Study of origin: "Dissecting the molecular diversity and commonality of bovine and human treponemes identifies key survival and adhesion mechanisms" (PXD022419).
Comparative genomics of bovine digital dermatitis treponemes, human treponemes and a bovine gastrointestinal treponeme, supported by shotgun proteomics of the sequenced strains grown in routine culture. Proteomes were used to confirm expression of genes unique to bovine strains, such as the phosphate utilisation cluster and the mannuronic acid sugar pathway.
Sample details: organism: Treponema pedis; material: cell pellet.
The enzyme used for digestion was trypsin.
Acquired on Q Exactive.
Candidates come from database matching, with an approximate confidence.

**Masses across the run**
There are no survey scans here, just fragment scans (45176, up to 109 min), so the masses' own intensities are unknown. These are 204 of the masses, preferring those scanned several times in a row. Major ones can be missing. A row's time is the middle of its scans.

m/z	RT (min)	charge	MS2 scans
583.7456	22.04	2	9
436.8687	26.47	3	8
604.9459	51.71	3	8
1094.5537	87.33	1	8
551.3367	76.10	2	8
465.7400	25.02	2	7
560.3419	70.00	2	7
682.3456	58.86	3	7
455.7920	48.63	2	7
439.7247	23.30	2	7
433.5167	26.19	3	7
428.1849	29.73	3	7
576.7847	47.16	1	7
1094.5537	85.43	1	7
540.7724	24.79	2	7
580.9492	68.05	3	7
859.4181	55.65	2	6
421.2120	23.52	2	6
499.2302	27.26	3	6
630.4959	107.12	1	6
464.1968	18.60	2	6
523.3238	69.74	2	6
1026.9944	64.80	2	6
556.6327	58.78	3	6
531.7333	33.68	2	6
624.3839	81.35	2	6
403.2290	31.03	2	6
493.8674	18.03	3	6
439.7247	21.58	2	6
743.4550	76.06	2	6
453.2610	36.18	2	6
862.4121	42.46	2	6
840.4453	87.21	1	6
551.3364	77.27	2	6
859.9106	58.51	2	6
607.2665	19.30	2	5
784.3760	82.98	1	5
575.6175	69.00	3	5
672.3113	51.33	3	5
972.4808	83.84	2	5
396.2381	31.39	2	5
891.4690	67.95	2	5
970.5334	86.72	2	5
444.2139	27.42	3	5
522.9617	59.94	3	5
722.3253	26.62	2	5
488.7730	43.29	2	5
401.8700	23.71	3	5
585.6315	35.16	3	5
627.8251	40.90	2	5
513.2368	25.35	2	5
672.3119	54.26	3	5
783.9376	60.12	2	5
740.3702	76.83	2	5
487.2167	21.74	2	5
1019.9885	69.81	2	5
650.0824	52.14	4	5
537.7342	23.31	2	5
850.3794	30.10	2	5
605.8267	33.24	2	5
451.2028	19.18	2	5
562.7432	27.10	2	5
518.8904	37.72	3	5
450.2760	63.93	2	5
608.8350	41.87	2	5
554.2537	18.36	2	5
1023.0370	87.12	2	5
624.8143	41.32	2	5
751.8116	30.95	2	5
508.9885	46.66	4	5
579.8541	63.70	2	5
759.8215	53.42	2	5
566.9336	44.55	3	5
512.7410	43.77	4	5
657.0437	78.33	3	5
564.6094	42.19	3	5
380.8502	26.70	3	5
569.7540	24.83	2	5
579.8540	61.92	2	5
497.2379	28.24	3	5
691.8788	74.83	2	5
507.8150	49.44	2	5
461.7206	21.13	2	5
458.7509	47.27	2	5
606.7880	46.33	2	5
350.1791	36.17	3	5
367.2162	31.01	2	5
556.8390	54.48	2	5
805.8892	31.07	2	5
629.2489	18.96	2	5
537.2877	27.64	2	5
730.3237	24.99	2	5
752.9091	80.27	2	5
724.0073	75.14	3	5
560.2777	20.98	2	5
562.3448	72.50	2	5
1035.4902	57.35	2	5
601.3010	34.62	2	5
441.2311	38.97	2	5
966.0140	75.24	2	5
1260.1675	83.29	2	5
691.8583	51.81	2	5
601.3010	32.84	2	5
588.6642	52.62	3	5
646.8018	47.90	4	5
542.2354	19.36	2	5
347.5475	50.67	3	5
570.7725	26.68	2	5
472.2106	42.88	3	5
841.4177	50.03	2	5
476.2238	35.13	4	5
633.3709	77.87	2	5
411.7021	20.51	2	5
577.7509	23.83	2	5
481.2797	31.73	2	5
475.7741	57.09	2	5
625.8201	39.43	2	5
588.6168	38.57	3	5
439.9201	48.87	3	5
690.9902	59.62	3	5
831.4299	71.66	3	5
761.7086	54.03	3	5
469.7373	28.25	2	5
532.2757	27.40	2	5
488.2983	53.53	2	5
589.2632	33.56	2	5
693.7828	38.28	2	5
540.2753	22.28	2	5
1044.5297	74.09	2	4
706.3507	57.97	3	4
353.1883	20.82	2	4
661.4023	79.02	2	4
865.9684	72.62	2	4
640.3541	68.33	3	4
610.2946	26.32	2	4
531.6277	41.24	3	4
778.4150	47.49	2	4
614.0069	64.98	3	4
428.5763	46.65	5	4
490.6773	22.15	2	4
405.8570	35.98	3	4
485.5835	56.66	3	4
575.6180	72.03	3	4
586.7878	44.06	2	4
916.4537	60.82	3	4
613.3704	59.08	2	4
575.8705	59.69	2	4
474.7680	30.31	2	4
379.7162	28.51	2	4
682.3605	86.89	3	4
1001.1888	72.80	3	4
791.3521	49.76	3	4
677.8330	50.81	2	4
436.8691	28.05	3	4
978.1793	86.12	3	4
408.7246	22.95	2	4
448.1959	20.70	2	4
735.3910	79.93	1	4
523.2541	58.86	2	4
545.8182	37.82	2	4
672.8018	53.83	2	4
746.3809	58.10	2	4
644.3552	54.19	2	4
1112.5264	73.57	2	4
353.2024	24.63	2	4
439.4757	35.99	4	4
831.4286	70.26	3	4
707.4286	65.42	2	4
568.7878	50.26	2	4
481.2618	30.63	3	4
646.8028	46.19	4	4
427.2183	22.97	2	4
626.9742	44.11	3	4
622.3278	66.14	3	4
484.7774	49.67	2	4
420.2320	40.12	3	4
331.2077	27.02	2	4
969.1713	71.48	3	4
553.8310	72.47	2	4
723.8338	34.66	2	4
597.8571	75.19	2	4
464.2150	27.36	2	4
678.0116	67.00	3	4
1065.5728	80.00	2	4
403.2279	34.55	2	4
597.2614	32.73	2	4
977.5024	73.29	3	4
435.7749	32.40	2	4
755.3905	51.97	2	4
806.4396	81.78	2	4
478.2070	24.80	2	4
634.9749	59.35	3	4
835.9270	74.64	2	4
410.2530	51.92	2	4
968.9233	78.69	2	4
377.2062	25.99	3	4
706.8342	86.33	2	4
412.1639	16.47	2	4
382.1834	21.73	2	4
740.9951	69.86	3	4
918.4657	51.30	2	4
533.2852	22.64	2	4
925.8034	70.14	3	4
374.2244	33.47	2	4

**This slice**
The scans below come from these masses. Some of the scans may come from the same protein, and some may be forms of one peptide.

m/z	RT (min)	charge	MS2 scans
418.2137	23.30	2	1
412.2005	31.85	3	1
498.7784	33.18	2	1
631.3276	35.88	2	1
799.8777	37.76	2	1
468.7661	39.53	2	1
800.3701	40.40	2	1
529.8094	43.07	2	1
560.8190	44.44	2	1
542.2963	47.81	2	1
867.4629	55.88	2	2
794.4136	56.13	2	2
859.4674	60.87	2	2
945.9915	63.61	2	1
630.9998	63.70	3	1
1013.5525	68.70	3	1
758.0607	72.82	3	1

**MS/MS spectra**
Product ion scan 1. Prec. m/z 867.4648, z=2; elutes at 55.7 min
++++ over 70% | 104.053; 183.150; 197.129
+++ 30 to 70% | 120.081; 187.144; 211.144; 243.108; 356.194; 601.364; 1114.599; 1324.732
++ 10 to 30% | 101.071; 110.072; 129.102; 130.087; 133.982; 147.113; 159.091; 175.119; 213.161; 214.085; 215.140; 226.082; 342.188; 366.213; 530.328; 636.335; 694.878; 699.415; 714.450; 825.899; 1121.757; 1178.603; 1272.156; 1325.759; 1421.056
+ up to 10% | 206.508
Identified fragments:
147.113	y1 +K
530.328	y5
601.364	y6 +A
714.450	y7 +I
1178.603	y11
694.878	y13(2+) +PL
215.140	b2 +IT
129.102	y1-H2O
130.087	y1-NH3
197.129	b2-H2O
187.144	a2
243.108	internal AGN
356.194	internal IAGN
104.053	Imm-M
Sequence: ITMPLSETM[+15.9949]IAGNLVK
How sure: 0.90
Next best: n/a

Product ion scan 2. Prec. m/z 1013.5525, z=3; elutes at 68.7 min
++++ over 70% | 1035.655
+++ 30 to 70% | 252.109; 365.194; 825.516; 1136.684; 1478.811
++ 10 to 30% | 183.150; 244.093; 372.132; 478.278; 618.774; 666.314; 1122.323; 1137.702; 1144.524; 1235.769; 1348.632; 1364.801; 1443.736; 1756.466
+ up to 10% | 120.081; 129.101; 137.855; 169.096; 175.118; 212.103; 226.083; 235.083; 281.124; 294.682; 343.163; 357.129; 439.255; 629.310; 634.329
Identified fragments:
175.118	y1 +R
825.516	y7
1035.655	y9 +PL
1136.684	y10 +T
1235.769	y11 +V
1364.801	y12 +E
252.109	b2 +NH
365.194	b3 +I
478.278	b4 +I
1348.632	b12
235.083	b2-NH3
634.329	b6-H2O
666.314	b12-NH3(2+)
212.103	internal PN
226.083	internal NE-H2O
244.093	internal NE
343.163	internal VNE
372.132	internal PNC[+57.0215]
439.255	internal PIEV
Sequence: NHIISSPDPNC[+57.0215]IIVNEVTPLPIEVIVR
How sure: 0.90
Next best: n/a

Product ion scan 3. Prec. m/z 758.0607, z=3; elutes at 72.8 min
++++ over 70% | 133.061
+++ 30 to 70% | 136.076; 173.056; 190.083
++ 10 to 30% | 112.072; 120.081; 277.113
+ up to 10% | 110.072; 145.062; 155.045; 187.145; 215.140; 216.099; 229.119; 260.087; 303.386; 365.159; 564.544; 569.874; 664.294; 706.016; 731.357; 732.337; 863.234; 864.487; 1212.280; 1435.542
Identified fragments:
133.061	y1 +N
190.083	y2 +G
277.113	y3 +S
229.119	b2 +ID
664.294	b6
173.056	y2-NH3
260.087	y3-NH3
145.062	internal SG
187.145	internal TI-CO
215.140	internal TI
216.099	internal NT
110.072	Imm-H
136.076	Imm-Y
Sequence: IDYGNTILPWIHSTGITISGN
How sure: 0.90
Next best: n/a

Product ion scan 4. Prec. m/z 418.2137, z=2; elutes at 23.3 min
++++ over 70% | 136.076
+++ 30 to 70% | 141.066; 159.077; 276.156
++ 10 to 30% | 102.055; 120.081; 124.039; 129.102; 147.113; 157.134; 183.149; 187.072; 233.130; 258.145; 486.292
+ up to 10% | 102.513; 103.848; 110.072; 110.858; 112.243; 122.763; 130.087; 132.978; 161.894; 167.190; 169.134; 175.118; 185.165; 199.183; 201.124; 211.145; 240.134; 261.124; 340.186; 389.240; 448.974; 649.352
Identified fragments:
147.113	y1 +K
276.156	y2 +E
389.240	y3 +I
486.292	y4 +P
649.352	y5 +Y
187.072	b2 +GE
129.102	y1-H2O
130.087	y1-NH3
258.145	y2-H2O
159.077	a2
183.149	internal PI-CO
211.145	internal PI
233.130	internal YP-CO
261.124	internal YP
340.186	internal PIE
102.055	Imm-E
136.076	Imm-Y
Sequence: GEYPIEK
How sure: 0.90
Next best: n/a

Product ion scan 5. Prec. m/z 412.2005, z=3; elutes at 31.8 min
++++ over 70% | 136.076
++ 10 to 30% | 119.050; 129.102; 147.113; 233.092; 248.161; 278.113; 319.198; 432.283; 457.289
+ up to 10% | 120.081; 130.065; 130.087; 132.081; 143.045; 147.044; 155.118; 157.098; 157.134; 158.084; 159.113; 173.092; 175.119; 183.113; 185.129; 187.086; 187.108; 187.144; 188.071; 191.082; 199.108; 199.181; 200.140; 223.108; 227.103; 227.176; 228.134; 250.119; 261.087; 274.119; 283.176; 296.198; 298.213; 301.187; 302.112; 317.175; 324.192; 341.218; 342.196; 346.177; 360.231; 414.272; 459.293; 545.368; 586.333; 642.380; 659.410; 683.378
Identified fragments:
175.119	y1 +R
360.231	y3 +GK
457.289	y4 +P
586.333	y5 +E
683.378	y6 +P
342.196	y6(2+)
302.112	b2 +DW
274.119	a2
283.176	internal PGK
136.076	Imm-Y
Sequence: DWYSPEPGKR
How sure: 0.99
Next best: n/a

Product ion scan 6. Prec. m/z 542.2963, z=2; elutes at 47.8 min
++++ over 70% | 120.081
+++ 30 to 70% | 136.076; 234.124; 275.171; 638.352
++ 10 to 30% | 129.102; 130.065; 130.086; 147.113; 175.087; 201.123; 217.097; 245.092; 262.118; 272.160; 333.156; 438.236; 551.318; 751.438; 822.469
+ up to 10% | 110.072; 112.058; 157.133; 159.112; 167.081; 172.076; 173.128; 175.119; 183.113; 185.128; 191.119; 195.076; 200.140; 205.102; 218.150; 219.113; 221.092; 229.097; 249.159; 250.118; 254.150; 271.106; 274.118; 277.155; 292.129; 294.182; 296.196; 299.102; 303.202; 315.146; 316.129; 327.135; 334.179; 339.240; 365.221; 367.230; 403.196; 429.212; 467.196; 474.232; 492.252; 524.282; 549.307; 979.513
Identified fragments:
147.113	y1 +K
218.150	y2 +A
275.171	y3 +G
438.236	y4 +Y
551.318	y5 +L
638.352	y6 +S
751.438	y7 +L
822.469	y8 +A
262.118	b2 +NF
333.156	b3 +A
129.102	y1-H2O
130.086	y1-NH3
200.140	y2-H2O
201.123	y2-NH3
245.092	b2-NH3
315.146	b3-H2O
316.129	b3-NH3
429.212	b4-NH3
234.124	a2
157.133	internal AL-CO
185.128	internal AL
191.119	internal FA-CO
219.113	internal FA
221.092	internal YG
249.159	internal LY-CO
254.150	internal ALS-H2O
272.160	internal ALS
277.155	internal LY
292.129	internal YGA
334.179	internal LYG
120.081	Imm-F
136.076	Imm-Y
Sequence: NFALSLYGAK
How sure: 0.99
Next best: n/a

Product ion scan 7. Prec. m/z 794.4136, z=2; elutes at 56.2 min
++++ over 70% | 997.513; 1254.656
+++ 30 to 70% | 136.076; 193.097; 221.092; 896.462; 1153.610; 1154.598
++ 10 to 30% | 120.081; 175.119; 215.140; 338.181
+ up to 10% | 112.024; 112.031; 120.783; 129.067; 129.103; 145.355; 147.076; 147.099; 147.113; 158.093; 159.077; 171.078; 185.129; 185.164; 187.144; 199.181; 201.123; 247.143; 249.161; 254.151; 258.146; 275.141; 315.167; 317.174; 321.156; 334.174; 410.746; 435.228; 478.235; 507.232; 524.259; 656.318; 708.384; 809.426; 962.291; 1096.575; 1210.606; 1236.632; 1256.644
Identified fragments:
175.119	y1 +R
338.181	y2 +Y
524.259	y3 +W
708.384	y5 +AL
809.426	y6 +T
896.462	y7 +S
997.513	y8 +T
1096.575	y9 +V
1153.610	y10 +G
1254.656	y11 +T
221.092	b2 +GY
334.174	b3 +I
435.228	b4 +T
158.093	y1-NH3
321.156	y2-NH3
507.232	y3-NH3
1236.632	y11-H2O
193.097	a2
159.077	internal TG
185.129	internal AL
187.144	internal IT-CO
201.123	internal VT
215.140	internal IT
258.146	internal TGV
136.076	Imm-Y
Sequence: GYITGVTSTALWYR
How sure: 0.99
Next best: n/a

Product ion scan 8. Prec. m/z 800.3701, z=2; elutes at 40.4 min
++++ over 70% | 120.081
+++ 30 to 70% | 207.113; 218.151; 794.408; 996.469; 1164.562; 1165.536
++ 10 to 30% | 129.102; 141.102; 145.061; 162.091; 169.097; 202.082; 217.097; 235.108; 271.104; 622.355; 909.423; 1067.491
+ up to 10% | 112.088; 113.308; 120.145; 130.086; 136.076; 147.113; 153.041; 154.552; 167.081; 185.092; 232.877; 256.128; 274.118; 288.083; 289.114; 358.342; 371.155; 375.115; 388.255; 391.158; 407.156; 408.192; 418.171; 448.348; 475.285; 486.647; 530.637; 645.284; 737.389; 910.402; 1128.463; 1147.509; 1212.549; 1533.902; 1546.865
Identified fragments:
147.113	y1 +K
218.151	y2 +A
388.255	y4 +GI
475.285	y5 +S
622.355	y6 +F
737.389	y7 +D
794.408	y8 +G
909.423	y9 +N[+0.9840]
996.469	y10 +S
1067.491	y11 +A
1164.562	y12 +P
235.108	b2 +FS
129.102	y1-H2O
130.086	y1-NH3
1147.509	y12-NH3
217.097	b2-H2O
274.118	b3-H2O
418.171	b5-H2O
207.113	a2
141.102	internal PA-CO
145.061	internal SG
167.081	internal SP-H2O
169.097	internal PA
185.092	internal SP
202.082	internal SGG
256.128	internal SPA
288.083	internal N[+0.9840]GD
289.114	internal SGGS
371.155	internal PASN[+0.9840]
375.115	internal SN[+0.9840]GD
407.156	internal GDFS
120.081	Imm-F
Sequence: FSGGSPASN[+0.9840]GDFSGIAK
How sure: 0.99
Next best: n/a

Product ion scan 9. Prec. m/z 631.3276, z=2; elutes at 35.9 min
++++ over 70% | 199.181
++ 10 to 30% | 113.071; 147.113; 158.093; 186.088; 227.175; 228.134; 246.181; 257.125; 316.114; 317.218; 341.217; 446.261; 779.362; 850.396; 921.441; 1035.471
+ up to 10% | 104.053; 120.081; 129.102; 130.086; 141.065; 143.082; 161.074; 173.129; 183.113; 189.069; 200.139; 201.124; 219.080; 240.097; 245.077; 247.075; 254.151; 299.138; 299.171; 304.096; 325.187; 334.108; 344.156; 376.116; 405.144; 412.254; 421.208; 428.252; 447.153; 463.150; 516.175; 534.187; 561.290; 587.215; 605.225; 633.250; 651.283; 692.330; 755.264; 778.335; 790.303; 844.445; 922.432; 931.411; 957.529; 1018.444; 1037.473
Identified fragments:
147.113	y1 +K
850.396	y6
921.441	y7 +A
1035.471	y8 +N
227.175	b2 +II
341.217	b3 +N
412.254	b4 +A
129.102	y1-H2O
130.086	y1-NH3
1018.444	y8-NH3
199.181	a2
158.093	internal NA-CO
186.088	internal NA
200.139	internal IN-CO
228.134	internal IN
299.171	internal INA
Sequence: IINARYC[+57.0215]SHK
How sure: 0.90
Next best: n/a

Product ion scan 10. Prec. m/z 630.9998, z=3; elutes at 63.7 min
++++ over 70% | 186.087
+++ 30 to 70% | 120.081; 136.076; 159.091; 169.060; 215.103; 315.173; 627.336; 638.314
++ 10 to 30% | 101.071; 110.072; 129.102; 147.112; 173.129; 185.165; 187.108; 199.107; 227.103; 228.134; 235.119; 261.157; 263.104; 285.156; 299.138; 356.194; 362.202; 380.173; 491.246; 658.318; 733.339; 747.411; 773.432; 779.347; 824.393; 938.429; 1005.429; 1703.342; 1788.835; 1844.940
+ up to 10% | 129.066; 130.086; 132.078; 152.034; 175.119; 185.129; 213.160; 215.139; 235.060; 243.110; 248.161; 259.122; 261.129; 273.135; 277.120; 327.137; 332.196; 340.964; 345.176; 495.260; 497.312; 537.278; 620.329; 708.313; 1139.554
Identified fragments:
147.112	y1 +K
248.161	y2 +T
362.202	y3 +N
491.246	y4 +E
638.314	y5 +F
824.393	y6 +W
938.429	y7 +N
186.087	b2 +GQ
285.156	b3 +V
129.102	y1-H2O
130.086	y1-NH3
345.176	y3-NH3
169.060	b2-NH3
495.260	b5-NH3
356.194	internal LNQ
101.071	Imm-Q
120.081	Imm-F
159.091	Imm-W
Sequence: GQVLNQLSLNWFENTK
How sure: 0.90
Next best: n/a

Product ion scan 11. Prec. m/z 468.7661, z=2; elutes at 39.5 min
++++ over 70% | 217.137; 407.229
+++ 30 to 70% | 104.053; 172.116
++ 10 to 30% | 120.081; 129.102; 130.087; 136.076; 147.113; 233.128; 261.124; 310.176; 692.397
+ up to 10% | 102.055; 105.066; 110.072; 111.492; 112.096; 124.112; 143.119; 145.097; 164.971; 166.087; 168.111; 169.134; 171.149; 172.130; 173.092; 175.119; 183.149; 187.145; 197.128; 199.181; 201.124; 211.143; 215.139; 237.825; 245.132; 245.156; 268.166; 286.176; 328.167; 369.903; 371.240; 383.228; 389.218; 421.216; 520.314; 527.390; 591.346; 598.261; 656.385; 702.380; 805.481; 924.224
Identified fragments:
147.113	y1 +K
310.176	y2 +Y
407.229	y3 +P
520.314	y4 +L
591.346	y5 +A
692.397	y6 +T
805.481	y7 +L
245.132	b2 +ML
129.102	y1-H2O
130.087	y1-NH3
389.218	y3-H2O
328.167	b3-H2O
217.137	a2
145.097	internal TA-CO
173.092	internal TA
183.149	internal LP-CO
187.145	internal LT-CO
197.128	internal LT-H2O
211.143	internal LP
215.139	internal LT
233.128	internal PY-CO
261.124	internal PY
268.166	internal LTA-H2O
286.176	internal LTA
383.228	internal TALP
104.053	Imm-M
136.076	Imm-Y
Sequence: MLTALPYK
How sure: 0.99
Next best: n/a

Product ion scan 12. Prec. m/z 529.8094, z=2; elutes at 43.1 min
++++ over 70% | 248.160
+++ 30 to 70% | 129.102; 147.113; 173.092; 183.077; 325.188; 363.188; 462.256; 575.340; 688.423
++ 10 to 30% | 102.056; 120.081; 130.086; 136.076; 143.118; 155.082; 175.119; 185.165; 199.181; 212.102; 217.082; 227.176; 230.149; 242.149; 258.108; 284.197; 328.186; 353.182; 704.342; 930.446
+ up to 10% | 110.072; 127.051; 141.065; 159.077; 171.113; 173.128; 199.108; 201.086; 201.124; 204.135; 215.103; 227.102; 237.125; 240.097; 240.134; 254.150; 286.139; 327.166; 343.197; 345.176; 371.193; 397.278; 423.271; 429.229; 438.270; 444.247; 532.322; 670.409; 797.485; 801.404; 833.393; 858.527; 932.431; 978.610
Identified fragments:
147.113	y1 +K
248.160	y2 +T
363.188	y3 +D
462.256	y4 +V
575.340	y5 +L
688.423	y6 +I
858.527	y8 +GL
201.086	b2 +EA
258.108	b3 +G
371.193	b4 +L
129.102	y1-H2O
130.086	y1-NH3
230.149	y2-H2O
345.176	y3-H2O
444.247	y4-H2O
670.409	y6-H2O
183.077	b2-H2O
240.097	b3-H2O
353.182	b4-H2O
102.056	a1
173.092	a2
343.197	a4
143.118	internal GL-CO
171.113	internal GL
199.181	internal LI-CO
215.103	internal VD
217.082	internal DT
227.176	internal LI
242.149	internal AGL
284.197	internal GLI
328.186	internal LVD
397.278	internal GLIL
Sequence: EAGLILVDTK
How sure: 0.99
Next best: n/a
Probably co-isolated: GDILGTVPEGSFTHR [z=3] - y1 175.119, b3 286.139, y6 704.342, y7 833.393, y8 930.446

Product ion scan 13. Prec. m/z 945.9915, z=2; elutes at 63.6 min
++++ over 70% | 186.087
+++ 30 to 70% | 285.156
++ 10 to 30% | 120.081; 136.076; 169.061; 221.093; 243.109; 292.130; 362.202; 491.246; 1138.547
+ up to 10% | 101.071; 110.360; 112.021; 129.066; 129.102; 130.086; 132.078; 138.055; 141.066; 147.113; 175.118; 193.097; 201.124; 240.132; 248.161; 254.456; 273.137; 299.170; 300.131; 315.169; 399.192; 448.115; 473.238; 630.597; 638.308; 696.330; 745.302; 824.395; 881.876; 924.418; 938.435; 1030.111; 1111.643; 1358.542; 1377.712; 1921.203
Same neutral mass as scan 10, at another charge and at about the same time. The peaks in common include scan 10's b3, y1, y2, y3, y4, y5, y6 and y7.
Identified fragments:
147.113	y1 +K
248.161	y2 +T
362.202	y3 +N
491.246	y4 +E
638.308	y5 +F
824.395	y6 +W
938.435	y7 +N
1138.547	y9 +SL
186.087	b2 +GQ
285.156	b3 +V
129.102	y1-H2O
130.086	y1-NH3
473.238	y4-H2O
169.061	b2-NH3
201.124	internal LS
243.109	internal NQ
315.169	internal SLN
101.071	Imm-Q
120.081	Imm-F
Sequence: GQVLNQLSLNWFENTK
How sure: 0.99
Next best: n/a

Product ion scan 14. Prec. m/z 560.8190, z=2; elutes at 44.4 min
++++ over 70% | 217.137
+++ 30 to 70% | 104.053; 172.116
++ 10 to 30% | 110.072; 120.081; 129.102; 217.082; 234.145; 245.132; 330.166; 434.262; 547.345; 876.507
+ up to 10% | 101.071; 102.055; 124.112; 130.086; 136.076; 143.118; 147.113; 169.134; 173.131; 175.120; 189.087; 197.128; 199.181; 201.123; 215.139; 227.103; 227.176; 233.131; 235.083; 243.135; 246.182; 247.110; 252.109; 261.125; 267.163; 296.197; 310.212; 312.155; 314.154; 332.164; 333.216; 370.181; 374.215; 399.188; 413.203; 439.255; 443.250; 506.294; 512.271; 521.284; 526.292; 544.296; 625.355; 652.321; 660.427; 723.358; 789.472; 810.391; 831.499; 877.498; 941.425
Identified fragments:
147.113	y1 +K
234.145	y2 +S
333.216	y3 +V
434.262	y4 +T
547.345	y5 +I
660.427	y6 +I
789.472	y7 +E
876.507	y8 +S
245.132	b2 +ML
332.164	b3 +S
129.102	y1-H2O
130.086	y1-NH3
314.154	b3-H2O
217.137	a2
173.131	internal LS-CO
189.087	internal SE-CO
197.128	internal IT-H2O
199.181	internal II-CO
201.123	internal LS
215.139	internal IT
217.082	internal SE
227.176	internal II
243.135	internal EI
312.155	internal LSE-H2O
330.166	internal LSE
443.250	internal LSEI
102.055	Imm-E
104.053	Imm-M
Sequence: MLSEIITVSK
How sure: 0.99
Next best: n/a
Probably co-isolated: M[+15.9949]IINHNMSAMFAQR [z=3] - y1 175.120, b2 261.125, b3 374.215, y4 521.284, y5 652.321, y6 723.358, y7 810.391

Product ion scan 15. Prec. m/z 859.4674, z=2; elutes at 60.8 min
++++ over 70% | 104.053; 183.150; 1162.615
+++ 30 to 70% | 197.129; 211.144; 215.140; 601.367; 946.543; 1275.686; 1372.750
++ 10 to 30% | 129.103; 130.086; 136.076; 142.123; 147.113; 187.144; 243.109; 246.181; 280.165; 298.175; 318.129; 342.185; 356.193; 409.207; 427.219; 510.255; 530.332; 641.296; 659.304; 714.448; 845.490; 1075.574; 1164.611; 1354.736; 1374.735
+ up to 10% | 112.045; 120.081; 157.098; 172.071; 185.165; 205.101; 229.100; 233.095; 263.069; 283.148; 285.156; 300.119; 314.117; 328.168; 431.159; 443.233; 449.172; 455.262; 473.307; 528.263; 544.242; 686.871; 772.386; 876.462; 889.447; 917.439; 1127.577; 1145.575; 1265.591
Compared with scan 1, this peptide measures about 15.99 Da lighter. The peaks in common include that scan's b2, y1, y5, y6 and y7. Shifted by that mass, divided by the ion's charge: that scan's y11 to 1162.615, y13(2+) to 686.871.
Identified fragments:
147.113	y1 +K
246.181	y2 +V
473.307	y4 +NL
530.332	y5 +G
601.367	y6 +A
714.448	y7 +I
845.490	y8 +M
946.543	y9 +T
1075.574	y10 +E
1162.615	y11 +S
1275.686	y12 +L
1372.750	y13 +P
686.871	y13(2+)
215.140	b2 +IT
443.233	b4 +MP
772.386	b7 +LSE
129.103	y1-H2O
130.086	y1-NH3
1145.575	y11-NH3
1354.736	y13-H2O
197.129	b2-H2O
328.168	b3-H2O
187.144	a2
172.071	internal GN
183.150	internal PL-CO
205.101	internal TM-CO
211.144	internal PL
229.100	internal MP
233.095	internal TM
243.109	internal AGN
280.165	internal PLS-H2O
285.156	internal GNL
298.175	internal PLS
300.119	internal SET-H2O
318.129	internal SET
342.185	internal MPL
356.193	internal IAGN
427.219	internal PLSE
449.172	internal SETM
528.263	internal PLSET
659.304	internal PLSETM
104.053	Imm-M
Sequence: ITMPLSETMIAGNLVK
How sure: 0.99
Next best: n/a

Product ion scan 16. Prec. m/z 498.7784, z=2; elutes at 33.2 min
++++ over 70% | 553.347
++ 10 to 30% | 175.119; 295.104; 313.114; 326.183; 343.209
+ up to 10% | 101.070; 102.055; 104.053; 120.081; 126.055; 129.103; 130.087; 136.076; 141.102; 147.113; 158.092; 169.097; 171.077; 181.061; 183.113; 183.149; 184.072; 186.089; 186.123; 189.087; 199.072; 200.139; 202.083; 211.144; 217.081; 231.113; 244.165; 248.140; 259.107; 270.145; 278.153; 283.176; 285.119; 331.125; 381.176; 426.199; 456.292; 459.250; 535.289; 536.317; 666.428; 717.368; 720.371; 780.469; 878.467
Identified fragments:
175.119	y1 +R
343.209	y3 +PA
456.292	y4 +L
553.347	y5 +P
666.428	y6 +L
780.469	y7 +N
217.081	b2 +ES
331.125	b3 +N
158.092	y1-NH3
326.183	y3-NH3
536.317	y5-NH3
199.072	b2-H2O
313.114	b3-H2O
426.199	b4-H2O
102.055	a1
189.087	a2
141.102	internal PA-CO
169.097	internal PA
183.149	internal LP-CO
184.072	internal SN-H2O
202.083	internal SN
211.144	internal LP
Sequence: ESNLPLPAR
How sure: 0.99
Next best: n/a

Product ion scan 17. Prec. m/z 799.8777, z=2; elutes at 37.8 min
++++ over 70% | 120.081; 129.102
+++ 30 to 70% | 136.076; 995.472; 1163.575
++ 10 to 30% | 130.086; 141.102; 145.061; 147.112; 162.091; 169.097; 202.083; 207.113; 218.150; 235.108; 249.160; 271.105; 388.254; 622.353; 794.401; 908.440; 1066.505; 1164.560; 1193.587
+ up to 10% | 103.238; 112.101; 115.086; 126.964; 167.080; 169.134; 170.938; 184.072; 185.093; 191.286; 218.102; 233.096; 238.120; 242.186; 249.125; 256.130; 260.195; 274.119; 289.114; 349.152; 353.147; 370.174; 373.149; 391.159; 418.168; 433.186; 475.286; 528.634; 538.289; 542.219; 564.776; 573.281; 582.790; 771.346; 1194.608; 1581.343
Relative to scan 8, this peptide measures about 0.98 Da lighter. Recurring here: that scan's b2, y1, y2, y4, y5, y6 and y8. Shifted by that mass: that scan's y9 to 908.440, y10 to 995.472, y11 to 1066.505, y12 to 1163.575.
Identified fragments:
147.112	y1 +K
218.150	y2 +A
388.254	y4 +GI
475.286	y5 +S
622.353	y6 +F
794.401	y8 +GD
908.440	y9 +N
995.472	y10 +S
1066.505	y11 +A
1163.575	y12 +P
235.108	b2 +FS
349.152	b4 +GG
129.102	y1-H2O
130.086	y1-NH3
573.281	y12-H2O(2+)
274.119	b3-H2O
418.168	b5-H2O
207.113	a2
141.102	internal PA-CO
145.061	internal SG
167.080	internal SP-H2O
169.097	internal PA
184.072	internal SN-H2O
185.093	internal SP
202.083	internal SN
238.120	internal SPA-H2O
256.130	internal SPA
289.114	internal SGGS
370.174	internal PASN
542.219	internal PASNGD
120.081	Imm-F
Sequence: FSGGSPASNGDFSGIAK
How sure: 0.99
Next best: n/a

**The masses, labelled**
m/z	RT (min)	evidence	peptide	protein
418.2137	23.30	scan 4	GEYPIEK	purC
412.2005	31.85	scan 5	DWYSPEPGKR	purC
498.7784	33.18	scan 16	ESNLPLPAR	purC
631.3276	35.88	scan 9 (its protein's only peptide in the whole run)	IINARYC[+57.0215]SHK	TIR domain-containing protein (A0A1H9B819) (rests on one peptide)
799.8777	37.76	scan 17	FSGGSPASNGDFSGIAK	TldD/PmbA (S5ZPV5)
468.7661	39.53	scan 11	MLTALPYK	purC
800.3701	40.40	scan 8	FSGGSPASN[+0.9840]GDFSGIAK	TldD/PmbA (S5ZPV5)
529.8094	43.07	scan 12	EAGLILVDTK	purC
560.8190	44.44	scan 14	MLSEIITVSK	TldD/PmbA (S5ZPV5)
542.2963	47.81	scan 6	NFALSLYGAK	TldD/PmbA (S5ZPV5)
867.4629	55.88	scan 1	ITMPLSETM[+15.9949]IAGNLVK	TldD/PmbA (S5ZPV5)
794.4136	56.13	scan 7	GYITGVTSTALWYR	purC
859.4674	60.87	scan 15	ITMPLSETMIAGNLVK	TldD/PmbA (S5ZPV5)
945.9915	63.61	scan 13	GQVLNQLSLNWFENTK	purC
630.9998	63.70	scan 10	GQVLNQLSLNWFENTK	purC
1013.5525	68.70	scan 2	NHIISSPDPNC[+57.0215]IIVNEVTPLPIEVIVR	purC
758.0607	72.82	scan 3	IDYGNTILPWIHSTGITISGN	TldD/PmbA (S5ZPV5)

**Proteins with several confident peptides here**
- Scans 1, 3, 6, 8, 14, 15 and 17: 5 peptides of TldD/PmbA (TPE_2188, S5ZPV5, Treponema pedis). These scans cover residues 312-321, 360-376, 386-411 and 414-434 of its 434 residues.
- Scans 2, 4, 5, 7, 10, 11, 12, 13 and 16: 8 peptides of Phosphoribosylaminoimidazole-succinocarboxamide synthase (purC, S6A952, Treponema pedis). These scans cover residues 14-22, 29-38, 52-75, 80-120, 199-208 and 302-308 of its 320 residues.